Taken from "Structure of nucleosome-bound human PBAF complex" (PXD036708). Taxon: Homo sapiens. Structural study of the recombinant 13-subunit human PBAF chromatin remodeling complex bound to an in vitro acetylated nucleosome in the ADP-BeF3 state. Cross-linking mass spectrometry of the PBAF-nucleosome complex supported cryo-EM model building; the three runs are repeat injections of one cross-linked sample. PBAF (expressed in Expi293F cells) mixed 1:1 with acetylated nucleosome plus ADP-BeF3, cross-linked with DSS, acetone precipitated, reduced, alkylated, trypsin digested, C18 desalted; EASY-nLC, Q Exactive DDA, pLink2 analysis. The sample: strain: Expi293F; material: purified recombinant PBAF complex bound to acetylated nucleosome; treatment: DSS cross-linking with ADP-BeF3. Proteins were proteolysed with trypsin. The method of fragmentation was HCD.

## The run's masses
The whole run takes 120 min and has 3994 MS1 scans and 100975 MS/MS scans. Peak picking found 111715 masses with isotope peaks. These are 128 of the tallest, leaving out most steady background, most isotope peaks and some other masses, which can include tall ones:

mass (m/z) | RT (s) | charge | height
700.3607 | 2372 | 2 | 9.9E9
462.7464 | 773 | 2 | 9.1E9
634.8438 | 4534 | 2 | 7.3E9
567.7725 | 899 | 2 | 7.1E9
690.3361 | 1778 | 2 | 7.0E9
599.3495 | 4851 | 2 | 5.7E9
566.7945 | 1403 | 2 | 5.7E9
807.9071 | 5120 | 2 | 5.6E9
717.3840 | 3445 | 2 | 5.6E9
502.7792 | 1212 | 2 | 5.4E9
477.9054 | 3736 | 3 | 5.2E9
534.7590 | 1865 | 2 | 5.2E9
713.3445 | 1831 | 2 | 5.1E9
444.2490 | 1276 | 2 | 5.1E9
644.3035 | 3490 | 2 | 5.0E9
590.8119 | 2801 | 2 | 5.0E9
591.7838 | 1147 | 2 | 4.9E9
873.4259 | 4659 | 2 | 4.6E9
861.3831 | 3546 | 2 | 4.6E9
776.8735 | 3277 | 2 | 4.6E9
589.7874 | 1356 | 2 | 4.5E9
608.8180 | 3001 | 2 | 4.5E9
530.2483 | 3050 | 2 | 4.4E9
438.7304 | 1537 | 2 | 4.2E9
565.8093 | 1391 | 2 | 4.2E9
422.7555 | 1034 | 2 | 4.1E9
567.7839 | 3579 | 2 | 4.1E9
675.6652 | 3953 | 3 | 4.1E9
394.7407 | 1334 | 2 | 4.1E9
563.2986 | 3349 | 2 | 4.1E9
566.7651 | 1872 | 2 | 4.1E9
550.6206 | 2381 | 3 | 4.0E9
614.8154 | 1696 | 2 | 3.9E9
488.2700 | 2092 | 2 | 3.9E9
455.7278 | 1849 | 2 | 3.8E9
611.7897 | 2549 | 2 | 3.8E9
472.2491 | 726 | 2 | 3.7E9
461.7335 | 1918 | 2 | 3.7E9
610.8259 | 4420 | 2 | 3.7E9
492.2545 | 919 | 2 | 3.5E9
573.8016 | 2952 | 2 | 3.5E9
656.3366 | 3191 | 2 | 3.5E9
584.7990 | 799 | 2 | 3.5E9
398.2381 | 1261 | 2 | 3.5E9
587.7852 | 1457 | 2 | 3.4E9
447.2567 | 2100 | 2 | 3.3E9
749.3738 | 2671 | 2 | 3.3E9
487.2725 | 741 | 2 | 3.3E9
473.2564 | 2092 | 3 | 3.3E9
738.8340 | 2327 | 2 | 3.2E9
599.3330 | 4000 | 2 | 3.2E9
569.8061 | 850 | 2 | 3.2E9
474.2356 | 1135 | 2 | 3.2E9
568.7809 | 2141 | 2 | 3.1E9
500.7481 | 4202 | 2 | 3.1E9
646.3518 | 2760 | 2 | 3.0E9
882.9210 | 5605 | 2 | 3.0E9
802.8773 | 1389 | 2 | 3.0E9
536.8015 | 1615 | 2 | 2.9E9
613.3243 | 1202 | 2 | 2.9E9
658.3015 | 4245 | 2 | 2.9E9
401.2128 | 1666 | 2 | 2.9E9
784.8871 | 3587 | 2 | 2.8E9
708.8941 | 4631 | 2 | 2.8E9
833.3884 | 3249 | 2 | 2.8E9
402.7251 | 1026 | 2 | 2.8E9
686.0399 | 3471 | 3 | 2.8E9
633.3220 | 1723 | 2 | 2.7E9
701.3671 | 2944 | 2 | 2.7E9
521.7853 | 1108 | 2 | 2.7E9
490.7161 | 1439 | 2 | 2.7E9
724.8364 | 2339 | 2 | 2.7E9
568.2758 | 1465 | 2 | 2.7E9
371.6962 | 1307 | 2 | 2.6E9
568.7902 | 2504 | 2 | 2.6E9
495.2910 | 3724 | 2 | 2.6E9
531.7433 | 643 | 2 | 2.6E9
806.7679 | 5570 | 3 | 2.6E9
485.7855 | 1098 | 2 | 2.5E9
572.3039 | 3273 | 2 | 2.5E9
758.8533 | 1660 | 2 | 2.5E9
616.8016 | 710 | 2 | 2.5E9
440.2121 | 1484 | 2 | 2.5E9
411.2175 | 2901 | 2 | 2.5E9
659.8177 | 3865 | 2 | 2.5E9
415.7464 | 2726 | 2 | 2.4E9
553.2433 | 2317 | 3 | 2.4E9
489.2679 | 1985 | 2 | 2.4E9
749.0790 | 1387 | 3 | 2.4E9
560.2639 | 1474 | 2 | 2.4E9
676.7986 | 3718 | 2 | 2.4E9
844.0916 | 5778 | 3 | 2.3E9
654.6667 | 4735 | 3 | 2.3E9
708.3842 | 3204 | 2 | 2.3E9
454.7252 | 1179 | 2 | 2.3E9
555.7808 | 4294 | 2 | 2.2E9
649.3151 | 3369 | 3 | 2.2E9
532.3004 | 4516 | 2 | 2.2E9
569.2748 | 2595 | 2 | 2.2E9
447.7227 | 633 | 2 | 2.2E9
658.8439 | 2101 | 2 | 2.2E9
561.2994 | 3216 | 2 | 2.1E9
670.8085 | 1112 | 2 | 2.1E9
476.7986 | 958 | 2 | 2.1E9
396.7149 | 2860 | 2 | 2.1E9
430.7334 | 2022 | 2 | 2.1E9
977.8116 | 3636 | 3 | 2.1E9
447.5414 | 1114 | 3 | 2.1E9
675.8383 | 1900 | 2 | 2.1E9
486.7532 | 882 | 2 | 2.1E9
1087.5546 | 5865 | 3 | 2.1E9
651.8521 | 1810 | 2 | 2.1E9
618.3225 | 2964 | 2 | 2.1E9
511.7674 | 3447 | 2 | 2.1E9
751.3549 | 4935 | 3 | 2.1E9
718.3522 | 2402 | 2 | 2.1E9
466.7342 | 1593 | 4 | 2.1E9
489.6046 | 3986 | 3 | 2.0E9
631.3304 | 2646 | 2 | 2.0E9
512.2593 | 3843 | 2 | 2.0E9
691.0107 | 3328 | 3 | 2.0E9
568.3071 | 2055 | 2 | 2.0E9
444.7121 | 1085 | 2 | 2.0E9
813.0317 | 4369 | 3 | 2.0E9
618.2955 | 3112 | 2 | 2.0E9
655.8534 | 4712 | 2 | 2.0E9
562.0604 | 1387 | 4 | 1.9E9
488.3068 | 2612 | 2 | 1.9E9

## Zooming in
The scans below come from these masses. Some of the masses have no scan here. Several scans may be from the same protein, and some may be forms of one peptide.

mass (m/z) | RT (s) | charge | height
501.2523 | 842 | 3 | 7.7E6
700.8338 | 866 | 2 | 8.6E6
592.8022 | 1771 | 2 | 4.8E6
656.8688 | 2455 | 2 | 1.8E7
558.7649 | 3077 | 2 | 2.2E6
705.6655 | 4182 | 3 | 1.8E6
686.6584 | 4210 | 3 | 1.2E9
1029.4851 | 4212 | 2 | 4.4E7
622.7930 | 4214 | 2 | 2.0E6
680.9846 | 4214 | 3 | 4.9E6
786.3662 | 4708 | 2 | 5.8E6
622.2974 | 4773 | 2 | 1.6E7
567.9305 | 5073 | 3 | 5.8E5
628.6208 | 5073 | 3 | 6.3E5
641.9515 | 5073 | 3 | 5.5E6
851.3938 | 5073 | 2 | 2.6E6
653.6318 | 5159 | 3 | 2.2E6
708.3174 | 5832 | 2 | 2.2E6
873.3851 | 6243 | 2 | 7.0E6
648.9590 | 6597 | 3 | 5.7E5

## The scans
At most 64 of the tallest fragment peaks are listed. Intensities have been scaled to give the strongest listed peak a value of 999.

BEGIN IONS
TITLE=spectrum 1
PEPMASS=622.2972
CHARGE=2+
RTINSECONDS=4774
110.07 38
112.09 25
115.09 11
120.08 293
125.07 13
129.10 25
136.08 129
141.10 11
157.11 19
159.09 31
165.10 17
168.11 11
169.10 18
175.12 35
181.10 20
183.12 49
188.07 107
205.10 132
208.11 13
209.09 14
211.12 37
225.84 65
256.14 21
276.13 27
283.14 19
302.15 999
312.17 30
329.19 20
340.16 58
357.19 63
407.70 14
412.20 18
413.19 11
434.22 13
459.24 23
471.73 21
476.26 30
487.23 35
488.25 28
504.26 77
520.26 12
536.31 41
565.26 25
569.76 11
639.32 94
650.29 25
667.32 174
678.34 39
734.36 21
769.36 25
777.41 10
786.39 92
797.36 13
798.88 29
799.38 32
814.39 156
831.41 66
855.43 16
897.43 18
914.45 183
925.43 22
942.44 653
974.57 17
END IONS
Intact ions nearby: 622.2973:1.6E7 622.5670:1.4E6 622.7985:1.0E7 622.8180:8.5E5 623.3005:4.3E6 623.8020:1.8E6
Candidate: RAEFYFQPW (0.99)
Protein: SWI/SNF-related matrix-associated actin-dependent regulator of chromatin subfamily D member 1 (SMARCD1, Q96GM5)
Peak labels: 205.10 y1, 302.15 y2, 357.19 b3, 504.26 b4, 667.32 b5, 814.39 b6, 407.70 b6 2+, 942.44 b7, 471.73 b7 2+, 520.26 b8 2+, 412.20 y3-H2O, 211.12 b2-NH3, 340.16 b3-NH3, 487.23 b4-NH3, 650.29 b5-NH3, 797.36 b6-NH3, 925.43 b7-NH3, 329.19 a3, 476.26 a4, 639.32 a5, 786.39 a6, 914.45 a7, 276.13 internal FQ, 112.09 immonium R-NH3, 120.08 immonium F, 136.08 immonium Y, 159.09 immonium W

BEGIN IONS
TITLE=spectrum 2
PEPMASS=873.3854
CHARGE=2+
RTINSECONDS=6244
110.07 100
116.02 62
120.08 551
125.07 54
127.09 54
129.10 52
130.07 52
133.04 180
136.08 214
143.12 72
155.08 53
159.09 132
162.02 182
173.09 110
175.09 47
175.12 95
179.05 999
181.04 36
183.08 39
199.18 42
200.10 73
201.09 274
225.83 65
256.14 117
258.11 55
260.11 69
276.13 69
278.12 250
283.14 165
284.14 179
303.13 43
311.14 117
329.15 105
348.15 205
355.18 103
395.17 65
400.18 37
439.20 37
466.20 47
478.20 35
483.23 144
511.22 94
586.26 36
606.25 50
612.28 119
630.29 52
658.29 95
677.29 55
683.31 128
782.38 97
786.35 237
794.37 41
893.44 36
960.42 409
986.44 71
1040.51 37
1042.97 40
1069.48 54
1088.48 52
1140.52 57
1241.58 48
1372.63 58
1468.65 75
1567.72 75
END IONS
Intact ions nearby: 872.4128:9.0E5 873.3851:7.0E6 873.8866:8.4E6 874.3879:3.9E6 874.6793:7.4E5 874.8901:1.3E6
Candidate: AEFYFQPWAQEAVC[+57.0215] (0.99)
Protein: SWI/SNF-related matrix-associated actin-dependent regulator of chromatin subfamily D member 1 (SMARCD1, Q96GM5)
Peak labels: 179.05 y1, 278.12 y2, 478.20 y4, 606.25 y5, 677.29 y6, 960.42 y8, 1088.48 y9, 201.09 b2, 348.15 b3, 511.22 b4, 658.29 b5, 786.35 b6, 1069.48 b8, 1140.52 b9, 1468.65 b12, 1567.72 b13, 260.11 y2-H2O, 183.08 b2-H2O, 173.09 a2, 630.29 a5, 200.10 internal AQ, 256.14 internal PW-CO, 276.13 internal FQ, 283.14 internal FY-CO, 284.14 internal PW, 311.14 internal FY, 329.15 internal AQE, 355.18 internal PWA, 400.18 internal AQEA, 439.20 internal YFQ, 586.26 internal FYFQ, 612.28 internal PWAQE, 683.31 internal PWAQEA, 120.08 immonium F, 133.04 immonium C(cam), 136.08 immonium Y, 159.09 immonium W

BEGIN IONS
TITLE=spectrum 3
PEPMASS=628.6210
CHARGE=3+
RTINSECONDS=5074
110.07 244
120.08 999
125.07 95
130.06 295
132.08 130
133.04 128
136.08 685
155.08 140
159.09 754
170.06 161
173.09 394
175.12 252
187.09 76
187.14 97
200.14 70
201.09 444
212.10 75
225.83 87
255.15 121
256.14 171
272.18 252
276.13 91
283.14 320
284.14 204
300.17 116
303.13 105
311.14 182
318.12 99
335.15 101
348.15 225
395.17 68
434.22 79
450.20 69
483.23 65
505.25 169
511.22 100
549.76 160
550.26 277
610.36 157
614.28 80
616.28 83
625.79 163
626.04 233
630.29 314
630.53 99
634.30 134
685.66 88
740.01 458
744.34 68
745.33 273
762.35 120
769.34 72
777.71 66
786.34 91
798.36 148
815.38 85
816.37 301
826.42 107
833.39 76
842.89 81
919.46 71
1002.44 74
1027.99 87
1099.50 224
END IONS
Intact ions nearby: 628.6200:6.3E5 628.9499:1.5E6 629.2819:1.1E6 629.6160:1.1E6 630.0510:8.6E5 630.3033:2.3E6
Candidate: unassigned

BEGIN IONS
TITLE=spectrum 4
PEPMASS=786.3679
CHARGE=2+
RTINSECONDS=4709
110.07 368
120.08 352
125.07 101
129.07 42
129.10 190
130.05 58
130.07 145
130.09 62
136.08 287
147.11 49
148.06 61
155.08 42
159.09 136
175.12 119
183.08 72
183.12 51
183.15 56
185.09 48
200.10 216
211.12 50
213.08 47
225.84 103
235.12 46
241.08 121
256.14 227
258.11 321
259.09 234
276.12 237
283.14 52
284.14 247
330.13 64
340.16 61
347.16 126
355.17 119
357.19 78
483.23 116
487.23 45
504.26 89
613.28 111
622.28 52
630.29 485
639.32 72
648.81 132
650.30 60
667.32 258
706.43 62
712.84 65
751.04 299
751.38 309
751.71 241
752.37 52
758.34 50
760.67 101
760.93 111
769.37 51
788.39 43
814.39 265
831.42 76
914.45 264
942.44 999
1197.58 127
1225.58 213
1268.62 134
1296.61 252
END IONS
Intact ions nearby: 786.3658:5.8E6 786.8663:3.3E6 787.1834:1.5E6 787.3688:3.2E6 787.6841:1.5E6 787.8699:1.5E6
Relative to scan 1, the neutral mass is about 328.14 Da heavier. Recurring here: scan 1's b3, b4, b5, b6 and b7. Shifted by that mass: scan 1's y2 to 630.29 (y5 here).
Candidate: RAEFYFQPWAQE (0.99)
Protein: SWI/SNF-related matrix-associated actin-dependent regulator of chromatin subfamily D member 1 (SMARCD1, Q96GM5)
Peak labels: 148.06 y1, 276.12 y2, 347.16 y3, 630.29 y5, 758.34 y6, 357.19 b3, 504.26 b4, 667.32 b5, 814.39 b6, 942.44 b7, 1225.58 b9, 1296.61 b10, 648.81 b10 2+, 712.84 b11 2+, 130.05 y1-H2O, 258.11 y2-H2O, 259.09 y2-NH3, 330.13 y3-NH3, 211.12 b2-NH3, 340.16 b3-NH3, 487.23 b4-NH3, 650.30 b5-NH3, 914.45 a7, 1197.58 a9, 1268.62 a10, 200.10 internal AQ, 256.14 internal PW-CO, 284.14 internal PW, 355.17 internal PWA, 483.23 internal QPWA, 120.08 immonium F, 136.08 immonium Y, 159.09 immonium W

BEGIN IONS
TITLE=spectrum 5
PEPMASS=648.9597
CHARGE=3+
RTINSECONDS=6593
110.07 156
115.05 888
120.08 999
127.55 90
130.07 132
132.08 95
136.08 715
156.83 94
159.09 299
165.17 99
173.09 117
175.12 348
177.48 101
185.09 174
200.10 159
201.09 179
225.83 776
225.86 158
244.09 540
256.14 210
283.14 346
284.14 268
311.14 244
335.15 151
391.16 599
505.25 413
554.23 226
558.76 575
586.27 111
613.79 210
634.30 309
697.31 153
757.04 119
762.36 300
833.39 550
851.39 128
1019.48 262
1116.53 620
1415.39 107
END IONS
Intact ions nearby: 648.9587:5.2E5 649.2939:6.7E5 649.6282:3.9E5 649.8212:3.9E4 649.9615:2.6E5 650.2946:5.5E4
Candidate: [+43.0058]-AEFYFQPWAQEAVC[+57.0215]R (0.85)
Protein: SWI/SNF-related matrix-associated actin-dependent regulator of chromatin subfamily D member 1 (SMARCD1, Q96GM5)
Peak labels: 175.12 y1, 335.15 y2, 505.25 y4, 634.30 y5, 762.36 y6, 833.39 y7, 1019.48 y8, 1116.53 y9, 558.76 y9 2+, 851.39 y13 2+, 115.05 b1, 244.09 b2, 391.16 b3, 554.23 b4, 613.79 y10-H2O 2+, 173.09 internal EA-CO, 200.10 internal AQ, 201.09 internal EA, 256.14 internal PW-CO, 283.14 internal FY-CO, 284.14 internal PW, 311.14 internal FY, 586.27 internal FYFQ, 120.08 immonium F, 136.08 immonium Y, 159.09 immonium W

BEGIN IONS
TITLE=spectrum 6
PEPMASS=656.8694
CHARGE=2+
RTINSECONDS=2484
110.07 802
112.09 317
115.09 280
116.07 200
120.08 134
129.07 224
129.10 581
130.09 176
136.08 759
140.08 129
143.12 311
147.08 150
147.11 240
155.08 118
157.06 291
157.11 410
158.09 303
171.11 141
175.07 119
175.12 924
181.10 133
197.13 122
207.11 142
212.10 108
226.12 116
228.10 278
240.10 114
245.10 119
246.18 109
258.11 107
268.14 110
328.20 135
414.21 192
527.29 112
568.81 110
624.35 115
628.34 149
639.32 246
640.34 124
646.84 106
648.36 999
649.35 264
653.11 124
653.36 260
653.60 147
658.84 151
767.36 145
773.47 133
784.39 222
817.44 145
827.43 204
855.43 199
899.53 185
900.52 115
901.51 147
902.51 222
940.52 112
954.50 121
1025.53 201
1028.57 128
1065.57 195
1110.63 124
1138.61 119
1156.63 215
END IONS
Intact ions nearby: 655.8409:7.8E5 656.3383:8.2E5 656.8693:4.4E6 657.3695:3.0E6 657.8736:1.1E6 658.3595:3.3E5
Candidate: RQELEQALGIR (0.99)
Protein: SWI/SNF-related matrix-associated actin-dependent regulator of chromatin subfamily D member 1 (SMARCD1, Q96GM5)
Peak labels: 175.12 y1, 899.53 y8, 1028.57 y9, 1156.63 y10, 414.21 b3, 527.29 b4, 784.39 b6, 855.43 b7, 1025.53 b9, 1138.61 b10, 157.11 y1-H2O, 158.09 y1-NH3, 328.20 y3-NH3, 268.14 b2-NH3, 639.32 b5-NH3, 767.36 b6-NH3, 827.43 a7, 1110.63 a10, 648.36 precursor-NH3 2+, 112.09 immonium R-NH3

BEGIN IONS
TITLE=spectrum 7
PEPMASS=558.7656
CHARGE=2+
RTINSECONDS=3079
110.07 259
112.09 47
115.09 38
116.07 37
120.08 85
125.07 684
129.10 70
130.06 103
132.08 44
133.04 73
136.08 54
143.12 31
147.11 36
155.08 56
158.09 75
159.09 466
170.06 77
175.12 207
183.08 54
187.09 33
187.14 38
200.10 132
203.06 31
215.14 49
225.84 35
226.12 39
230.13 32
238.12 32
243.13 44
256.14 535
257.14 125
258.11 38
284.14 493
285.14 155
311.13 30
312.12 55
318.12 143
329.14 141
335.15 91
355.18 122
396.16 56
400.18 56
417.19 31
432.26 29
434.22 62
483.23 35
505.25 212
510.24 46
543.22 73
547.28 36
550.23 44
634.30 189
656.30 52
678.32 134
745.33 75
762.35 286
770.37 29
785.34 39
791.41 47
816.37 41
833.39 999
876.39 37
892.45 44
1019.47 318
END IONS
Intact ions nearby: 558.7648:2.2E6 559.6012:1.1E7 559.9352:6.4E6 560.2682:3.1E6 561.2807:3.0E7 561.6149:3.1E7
Against scan 5, this peptide measures about 828.34 Da lighter. Shared peaks include that scan's y1, y2, y4, y5, y6, y7 and y8.
Candidate: PWAQEAVC[+57.0215]R (0.99)
Protein: SWI/SNF-related matrix-associated actin-dependent regulator of chromatin subfamily D member 1 (SMARCD1, Q96GM5)
Peak labels: 175.12 y1, 335.15 y2, 434.22 y3, 505.25 y4, 634.30 y5, 762.35 y6, 833.39 y7, 1019.47 y8, 510.24 y8 2+, 284.14 b2, 355.18 b3, 483.23 b4, 158.09 y1-NH3, 318.12 y2-NH3, 417.19 y3-NH3, 745.33 y6-NH3, 816.37 y7-NH3, 256.14 a2, 200.10 internal AQ, 258.11 internal QE, 311.13 internal AQE-H2O, 329.14 internal AQE, 400.18 internal AQEA, 112.09 immonium R-NH3, 133.04 immonium C(cam), 159.09 immonium W

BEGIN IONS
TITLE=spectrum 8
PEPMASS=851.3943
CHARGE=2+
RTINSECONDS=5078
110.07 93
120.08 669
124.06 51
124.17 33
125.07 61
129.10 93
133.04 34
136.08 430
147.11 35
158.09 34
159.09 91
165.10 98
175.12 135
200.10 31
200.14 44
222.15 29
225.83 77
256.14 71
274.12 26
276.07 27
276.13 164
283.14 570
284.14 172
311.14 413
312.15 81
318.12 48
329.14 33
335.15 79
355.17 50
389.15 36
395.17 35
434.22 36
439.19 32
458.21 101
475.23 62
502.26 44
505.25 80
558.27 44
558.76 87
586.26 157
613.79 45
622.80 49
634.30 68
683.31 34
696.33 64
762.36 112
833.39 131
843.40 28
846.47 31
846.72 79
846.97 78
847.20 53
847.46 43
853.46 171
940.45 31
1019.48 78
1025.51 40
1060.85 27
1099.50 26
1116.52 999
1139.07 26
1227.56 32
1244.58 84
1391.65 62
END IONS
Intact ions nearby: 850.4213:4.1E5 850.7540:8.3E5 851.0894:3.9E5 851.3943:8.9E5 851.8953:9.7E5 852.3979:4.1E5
Against scan 7, this peptide measures about 585.26 Da heavier. Recurring here: that scan's y1, y2, y3, y4, y5, y6, y7 and y8.
Candidate: FYFQPWAQEAVC[+57.0215]R (0.99)
Protein: SWI/SNF-related matrix-associated actin-dependent regulator of chromatin subfamily D member 1 (SMARCD1, Q96GM5)
Peak labels: 175.12 y1, 335.15 y2, 434.22 y3, 505.25 y4, 634.30 y5, 762.36 y6, 833.39 y7, 1019.48 y8, 1116.52 y9, 558.76 y9 2+, 1244.58 y10, 622.80 y10 2+, 1391.65 y11, 696.33 y11 2+, 311.14 b2, 458.21 b3, 586.26 b4, 683.31 b5, 158.09 y1-NH3, 318.12 y2-NH3, 1099.50 y9-NH3, 1227.56 y10-NH3, 613.79 y10-H2O 2+, 283.14 a2, 558.27 a4, 200.10 internal AQ, 276.13 internal FQ, 329.14 internal AQE, 355.17 internal PWA, 439.19 internal YFQ, 120.08 immonium F, 133.04 immonium C(cam), 136.08 immonium Y, 159.09 immonium W

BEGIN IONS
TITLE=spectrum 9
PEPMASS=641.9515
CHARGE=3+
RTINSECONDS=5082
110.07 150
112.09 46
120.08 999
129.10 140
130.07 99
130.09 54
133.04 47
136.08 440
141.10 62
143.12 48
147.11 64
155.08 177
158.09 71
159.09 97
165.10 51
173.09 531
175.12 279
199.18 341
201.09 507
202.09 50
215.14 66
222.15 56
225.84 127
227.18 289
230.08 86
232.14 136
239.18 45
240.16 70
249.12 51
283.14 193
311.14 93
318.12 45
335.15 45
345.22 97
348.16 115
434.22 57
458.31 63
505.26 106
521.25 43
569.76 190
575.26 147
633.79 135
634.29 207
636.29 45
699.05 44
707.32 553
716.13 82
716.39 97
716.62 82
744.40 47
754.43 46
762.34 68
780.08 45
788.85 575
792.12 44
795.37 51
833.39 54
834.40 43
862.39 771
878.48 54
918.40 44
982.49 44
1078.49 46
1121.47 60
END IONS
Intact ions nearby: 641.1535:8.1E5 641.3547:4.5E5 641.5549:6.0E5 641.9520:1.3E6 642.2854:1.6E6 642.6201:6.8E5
Candidate: no peptide assigned

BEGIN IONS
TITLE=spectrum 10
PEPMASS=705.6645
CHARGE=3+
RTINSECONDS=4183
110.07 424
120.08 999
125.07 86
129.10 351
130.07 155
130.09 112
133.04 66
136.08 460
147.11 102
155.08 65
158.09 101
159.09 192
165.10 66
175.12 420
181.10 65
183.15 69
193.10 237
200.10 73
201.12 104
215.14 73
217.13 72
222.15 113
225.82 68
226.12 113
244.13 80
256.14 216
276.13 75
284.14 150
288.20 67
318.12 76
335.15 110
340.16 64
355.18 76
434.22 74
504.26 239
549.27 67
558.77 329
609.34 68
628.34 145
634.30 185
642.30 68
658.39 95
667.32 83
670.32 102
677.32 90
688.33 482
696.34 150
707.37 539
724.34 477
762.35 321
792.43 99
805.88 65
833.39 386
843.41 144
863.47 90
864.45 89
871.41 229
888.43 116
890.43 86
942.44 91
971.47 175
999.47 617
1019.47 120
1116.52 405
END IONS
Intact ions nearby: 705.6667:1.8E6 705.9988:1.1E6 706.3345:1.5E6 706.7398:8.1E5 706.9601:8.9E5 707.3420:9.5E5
Candidate: no reliable match

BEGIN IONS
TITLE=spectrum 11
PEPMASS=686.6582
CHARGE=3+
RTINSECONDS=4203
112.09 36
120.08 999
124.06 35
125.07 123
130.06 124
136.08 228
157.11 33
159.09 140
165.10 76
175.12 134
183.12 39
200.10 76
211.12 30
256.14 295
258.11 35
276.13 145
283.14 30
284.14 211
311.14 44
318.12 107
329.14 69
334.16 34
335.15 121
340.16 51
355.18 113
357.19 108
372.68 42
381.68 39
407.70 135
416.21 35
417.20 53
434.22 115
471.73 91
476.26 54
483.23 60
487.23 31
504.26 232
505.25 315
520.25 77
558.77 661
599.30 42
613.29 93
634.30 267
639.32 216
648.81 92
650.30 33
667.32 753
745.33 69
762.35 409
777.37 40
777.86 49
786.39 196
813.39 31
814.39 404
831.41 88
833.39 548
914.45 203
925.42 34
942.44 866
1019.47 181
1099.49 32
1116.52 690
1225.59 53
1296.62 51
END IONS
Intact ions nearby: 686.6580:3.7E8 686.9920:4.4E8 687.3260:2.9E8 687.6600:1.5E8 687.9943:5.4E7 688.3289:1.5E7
Compared with scan 8, the neutral mass is about 356.18 Da heavier. Recurring here: that scan's y3, y4, y5, y6, y7, y8, y9 and y9 2+. Shifted by that mass: that scan's b2 to 667.32 (b5 here), b3 to 814.39 (b6 here), b4 to 942.44 (b7 here).
Candidate: RAEFYFQPWAQEAVC[+57.0215]R (0.99)
Protein: SWI/SNF-related matrix-associated actin-dependent regulator of chromatin subfamily D member 1 (SMARCD1, Q96GM5)
Peak labels: 175.12 y1, 335.15 y2, 434.22 y3, 505.25 y4, 634.30 y5, 762.35 y6, 381.68 y6 2+, 833.39 y7, 417.20 y7 2+, 1019.47 y8, 1116.52 y9, 558.77 y9 2+, 777.86 y12 2+, 357.19 b3, 504.26 b4, 667.32 b5, 334.16 b5 2+, 814.39 b6, 407.70 b6 2+, 942.44 b7, 471.73 b7 2+, 520.25 b8 2+, 1225.59 b9, 613.29 b9 2+, 1296.62 b10, 648.81 b10 2+, 777.37 b12 2+, 157.11 y1-H2O, 318.12 y2-NH3, 416.21 y3-H2O, 745.33 y6-NH3, 372.68 y6-H2O 2+, 1099.49 y9-NH3, 211.12 b2-NH3, 340.16 b3-NH3, 487.23 b4-NH3, 925.42 b7-NH3, 476.26 a4, 639.32 a5, 786.39 a6, 914.45 a7, 200.10 internal AQ, 256.14 internal PW-CO, 258.11 internal QE, 276.13 internal FQ, 283.14 internal FY-CO, 284.14 internal PW, 311.14 internal FY, 329.14 internal AQE, 355.18 internal PWA, 483.23 internal QPWA, 112.09 immonium R-NH3, 120.08 immonium F, 136.08 immonium Y, 159.09 immonium W

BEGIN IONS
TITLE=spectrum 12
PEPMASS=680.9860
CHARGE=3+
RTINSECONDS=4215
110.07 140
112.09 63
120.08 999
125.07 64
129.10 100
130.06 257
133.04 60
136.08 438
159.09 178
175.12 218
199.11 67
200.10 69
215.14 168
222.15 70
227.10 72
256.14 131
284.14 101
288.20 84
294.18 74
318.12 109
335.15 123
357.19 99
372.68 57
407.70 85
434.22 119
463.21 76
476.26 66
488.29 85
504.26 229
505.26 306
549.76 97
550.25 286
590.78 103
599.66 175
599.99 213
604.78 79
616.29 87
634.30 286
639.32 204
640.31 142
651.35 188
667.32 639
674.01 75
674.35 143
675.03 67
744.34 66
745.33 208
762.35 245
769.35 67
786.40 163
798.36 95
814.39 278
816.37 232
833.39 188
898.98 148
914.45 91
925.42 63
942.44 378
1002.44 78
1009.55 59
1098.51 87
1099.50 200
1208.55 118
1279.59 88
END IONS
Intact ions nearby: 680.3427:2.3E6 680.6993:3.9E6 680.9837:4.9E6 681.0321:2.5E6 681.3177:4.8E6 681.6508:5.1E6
Candidate: unassigned

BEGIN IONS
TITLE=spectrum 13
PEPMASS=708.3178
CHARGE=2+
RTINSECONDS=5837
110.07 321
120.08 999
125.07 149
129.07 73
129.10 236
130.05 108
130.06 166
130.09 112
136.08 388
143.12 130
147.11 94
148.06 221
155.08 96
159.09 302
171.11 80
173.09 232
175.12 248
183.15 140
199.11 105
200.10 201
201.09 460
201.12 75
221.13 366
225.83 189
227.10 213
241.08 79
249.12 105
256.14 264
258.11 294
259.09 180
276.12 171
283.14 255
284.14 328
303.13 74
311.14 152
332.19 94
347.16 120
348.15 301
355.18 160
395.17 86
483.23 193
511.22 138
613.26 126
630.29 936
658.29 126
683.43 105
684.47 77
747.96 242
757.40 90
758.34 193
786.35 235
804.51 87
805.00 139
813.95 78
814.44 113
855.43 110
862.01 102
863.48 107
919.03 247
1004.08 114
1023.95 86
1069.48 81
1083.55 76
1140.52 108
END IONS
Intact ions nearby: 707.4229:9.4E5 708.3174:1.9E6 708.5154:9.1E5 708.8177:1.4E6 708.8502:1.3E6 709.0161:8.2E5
Against scan 4, this peptide measures about 156.10 Da lighter. Recurring here: that scan's y1, y2, y3, y5 and y6. Moved by the same mass: scan 4's b3 to 201.09 (b2 here), b4 to 348.15 (b3 here), b5 to 511.22 (b4 here), b6 to 658.29 (b5 here), b7 to 786.35 (b6 here).
Candidate: AEFYFQPWAQE (0.99)
Protein: SWI/SNF-related matrix-associated actin-dependent regulator of chromatin subfamily D member 1 (SMARCD1, Q96GM5)
Peak labels: 148.06 y1, 276.12 y2, 347.16 y3, 630.29 y5, 758.34 y6, 201.09 b2, 348.15 b3, 511.22 b4, 658.29 b5, 786.35 b6, 1069.48 b8, 1140.52 b9, 130.05 y1-H2O, 258.11 y2-H2O, 259.09 y2-NH3, 613.26 y5-NH3, 173.09 a2, 200.10 internal AQ, 256.14 internal PW-CO, 283.14 internal FY-CO, 284.14 internal PW, 311.14 internal FY, 355.18 internal PWA, 120.08 immonium F, 136.08 immonium Y, 159.09 immonium W

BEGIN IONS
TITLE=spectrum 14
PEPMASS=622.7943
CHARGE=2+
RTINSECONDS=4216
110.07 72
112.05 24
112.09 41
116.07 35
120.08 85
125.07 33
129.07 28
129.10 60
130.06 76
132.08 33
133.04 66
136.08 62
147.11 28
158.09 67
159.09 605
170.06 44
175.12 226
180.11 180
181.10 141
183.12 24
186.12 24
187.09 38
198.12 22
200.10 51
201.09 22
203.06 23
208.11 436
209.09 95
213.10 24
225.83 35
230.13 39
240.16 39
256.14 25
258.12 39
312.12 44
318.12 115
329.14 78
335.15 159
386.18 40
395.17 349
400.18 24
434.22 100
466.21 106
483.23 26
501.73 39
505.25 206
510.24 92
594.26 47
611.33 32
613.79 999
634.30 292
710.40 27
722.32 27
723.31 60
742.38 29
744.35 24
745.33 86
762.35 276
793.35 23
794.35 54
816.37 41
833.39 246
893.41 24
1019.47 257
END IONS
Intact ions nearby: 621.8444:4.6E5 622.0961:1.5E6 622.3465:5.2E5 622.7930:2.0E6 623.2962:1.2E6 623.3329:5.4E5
Compared with scan 7, this peptide measures about 128.06 Da heavier. The peaks in common include scan 7's y2, y3, y4, y5, y6, y7, y8 and y8 2+. Shifted by that mass: that scan's b3 to 483.23 (b4 here).
Candidate: QPWAQEAVC[+57.0215]R (0.99)
Protein: SWI/SNF-related matrix-associated actin-dependent regulator of chromatin subfamily D member 1 (SMARCD1, Q96GM5)
Peak labels: 175.12 y1, 335.15 y2, 434.22 y3, 505.25 y4, 634.30 y5, 762.35 y6, 833.39 y7, 1019.47 y8, 510.24 y8 2+, 483.23 b4, 158.09 y1-NH3, 318.12 y2-NH3, 744.35 y6-H2O, 745.33 y6-NH3, 816.37 y7-NH3, 501.73 y8-NH3 2+, 208.11 b2-H2O, 209.09 b2-NH3, 395.17 b3-NH3, 466.21 b4-NH3, 594.26 b5-NH3, 722.32 b6-H2O, 723.31 b6-NH3, 793.35 b7-H2O, 794.35 b7-NH3, 893.41 b8-NH3, 198.12 a2, 613.79 precursor-H2O 2+, 200.10 internal AQ, 201.09 internal EA, 329.14 internal AQE, 386.18 internal WAQ, 112.09 immonium R-NH3, 133.04 immonium C(cam), 159.09 immonium W

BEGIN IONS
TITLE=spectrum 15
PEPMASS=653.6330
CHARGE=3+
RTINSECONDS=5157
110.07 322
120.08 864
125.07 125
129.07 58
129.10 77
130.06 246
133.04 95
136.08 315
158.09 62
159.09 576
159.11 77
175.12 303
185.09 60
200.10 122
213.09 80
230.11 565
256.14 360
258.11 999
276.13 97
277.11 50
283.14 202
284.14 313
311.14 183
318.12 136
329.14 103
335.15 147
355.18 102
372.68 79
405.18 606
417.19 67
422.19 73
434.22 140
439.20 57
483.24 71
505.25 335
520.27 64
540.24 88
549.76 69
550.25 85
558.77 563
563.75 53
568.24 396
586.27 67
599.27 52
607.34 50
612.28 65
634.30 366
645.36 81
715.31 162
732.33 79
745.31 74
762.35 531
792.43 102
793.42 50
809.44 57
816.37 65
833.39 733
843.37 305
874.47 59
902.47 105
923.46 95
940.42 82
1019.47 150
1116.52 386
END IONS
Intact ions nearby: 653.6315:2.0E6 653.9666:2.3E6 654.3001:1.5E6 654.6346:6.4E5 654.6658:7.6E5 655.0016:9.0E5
Against scan 5, the neutral mass is about 14.02 Da heavier. Recurring here: scan 5's y2, y4, y5, y6, y7, y8, y9 and y9 2+. Moved by the same mass: that scan's b1 to 129.07, b2 to 258.11, b3 to 405.18, b4 to 568.24.
Candidate: [+57.0215]-AEFYFQPWAQEAVC[+57.0215]R (0.85)
Protein: SWI/SNF-related matrix-associated actin-dependent regulator of chromatin subfamily D member 1 (SMARCD1, Q96GM5)
Peak labels: 175.12 y1, 335.15 y2, 434.22 y3, 505.25 y4, 634.30 y5, 762.35 y6, 833.39 y7, 1019.47 y8, 1116.52 y9, 558.77 y9 2+, 129.07 b1, 258.11 b2, 405.18 b3, 568.24 b4, 715.31 b5, 843.37 b6, 940.42 b7, 158.09 y1-NH3, 318.12 y2-NH3, 417.19 y3-NH3, 372.68 y6-H2O 2+, 816.37 y7-NH3, 549.76 y9-H2O 2+, 550.25 y9-NH3 2+, 230.11 a2, 540.24 a4, 200.10 internal AQ, 256.14 internal PW-CO, 276.13 internal FQ, 283.14 internal FY-CO, 284.14 internal PW, 311.14 internal FY, 329.14 internal AQE, 355.18 internal PWA, 439.20 internal YFQ, 483.24 internal QPWA, 586.27 internal FYFQ, 612.28 internal PWAQE, 120.08 immonium F, 133.04 immonium C(cam), 136.08 immonium Y, 159.09 immonium W

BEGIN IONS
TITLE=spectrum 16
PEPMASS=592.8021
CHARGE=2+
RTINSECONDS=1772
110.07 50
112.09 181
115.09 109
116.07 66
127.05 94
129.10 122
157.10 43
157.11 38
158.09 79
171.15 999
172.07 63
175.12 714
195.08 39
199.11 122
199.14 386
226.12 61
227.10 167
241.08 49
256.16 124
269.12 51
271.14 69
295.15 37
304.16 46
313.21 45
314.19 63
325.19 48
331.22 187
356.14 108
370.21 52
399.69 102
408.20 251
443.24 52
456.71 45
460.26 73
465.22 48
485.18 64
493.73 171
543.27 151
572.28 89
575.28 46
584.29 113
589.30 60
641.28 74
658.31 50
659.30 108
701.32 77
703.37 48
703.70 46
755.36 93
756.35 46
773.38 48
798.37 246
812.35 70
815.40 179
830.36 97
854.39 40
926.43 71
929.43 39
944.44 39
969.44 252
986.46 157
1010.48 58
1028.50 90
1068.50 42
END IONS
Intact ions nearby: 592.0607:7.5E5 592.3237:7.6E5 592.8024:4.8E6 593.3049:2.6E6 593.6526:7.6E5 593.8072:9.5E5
Candidate: VVGNPEEERR (0.99)
Protein: SWI/SNF-related matrix-associated actin-dependent regulator of chromatin subfamily D member 1 (SMARCD1, Q96GM5)
Peak labels: 175.12 y1, 331.22 y2, 460.26 y3, 589.30 y4, 815.40 y6, 408.20 y6 2+, 929.43 y7, 465.22 y7 2+, 986.46 y8, 493.73 y8 2+, 543.27 y9 2+, 199.14 b2, 256.16 b3, 370.21 b4, 854.39 b8, 1010.48 b9, 157.11 y1-H2O, 158.09 y1-NH3, 313.21 y2-H2O, 314.19 y2-NH3, 443.24 y3-NH3, 572.28 y4-NH3, 701.32 y5-NH3, 798.37 y6-NH3, 399.69 y6-NH3 2+, 456.71 y7-NH3 2+, 969.44 y8-NH3, 1068.50 y9-NH3, 171.15 a2, 584.29 precursor-NH3 2+, 129.10 internal VG-CO, 157.10 internal VG, 172.07 internal GN, 199.11 internal PE-CO, 227.10 internal PE, 269.12 internal GNP, 271.14 internal VGN, 356.14 internal PEE, 485.18 internal PEEE, 641.28 internal PEEER, 112.09 immonium R-NH3

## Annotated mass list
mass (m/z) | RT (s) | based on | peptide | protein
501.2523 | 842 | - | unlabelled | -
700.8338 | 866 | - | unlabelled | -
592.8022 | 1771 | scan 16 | VVGNPEEERR | SMARCD1
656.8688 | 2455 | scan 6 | RQELEQALGIR | SMARCD1
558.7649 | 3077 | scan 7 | PWAQEAVC[+57.0215]R | SMARCD1
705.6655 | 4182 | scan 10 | unlabelled | -
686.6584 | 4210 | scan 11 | RAEFYFQPWAQEAVC[+57.0215]R | SMARCD1
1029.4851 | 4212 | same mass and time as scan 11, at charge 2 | RAEFYFQPWAQEAVC[+57.0215]R | SMARCD1
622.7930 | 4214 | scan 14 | QPWAQEAVC[+57.0215]R | SMARCD1
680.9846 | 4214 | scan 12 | unlabelled | -
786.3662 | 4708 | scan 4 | RAEFYFQPWAQE | SMARCD1
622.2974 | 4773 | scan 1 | RAEFYFQPW | SMARCD1
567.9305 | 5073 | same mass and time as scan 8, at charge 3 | FYFQPWAQEAVC[+57.0215]R | SMARCD1
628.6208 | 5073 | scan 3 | unlabelled | -
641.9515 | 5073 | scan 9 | unlabelled | -
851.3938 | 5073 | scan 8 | FYFQPWAQEAVC[+57.0215]R | SMARCD1
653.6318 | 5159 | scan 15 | [+57.0215]-AEFYFQPWAQEAVC[+57.0215]R | SMARCD1
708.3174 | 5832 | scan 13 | AEFYFQPWAQE | SMARCD1
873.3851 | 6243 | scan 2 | AEFYFQPWAQEAVC[+57.0215] | SMARCD1
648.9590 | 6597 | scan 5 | [+43.0058]-AEFYFQPWAQEAVC[+57.0215]R | SMARCD1

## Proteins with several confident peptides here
- Scans 1, 2, 4, 5, 6, 7, 8, 11, 13, 14, 15 and 16: 11 peptides of SWI/SNF-related matrix-associated actin-dependent regulator of chromatin subfamily D member 1 (SMARCD1, Q96GM5). These scans cover residues 469-493 and 503-513 of its 515 residues.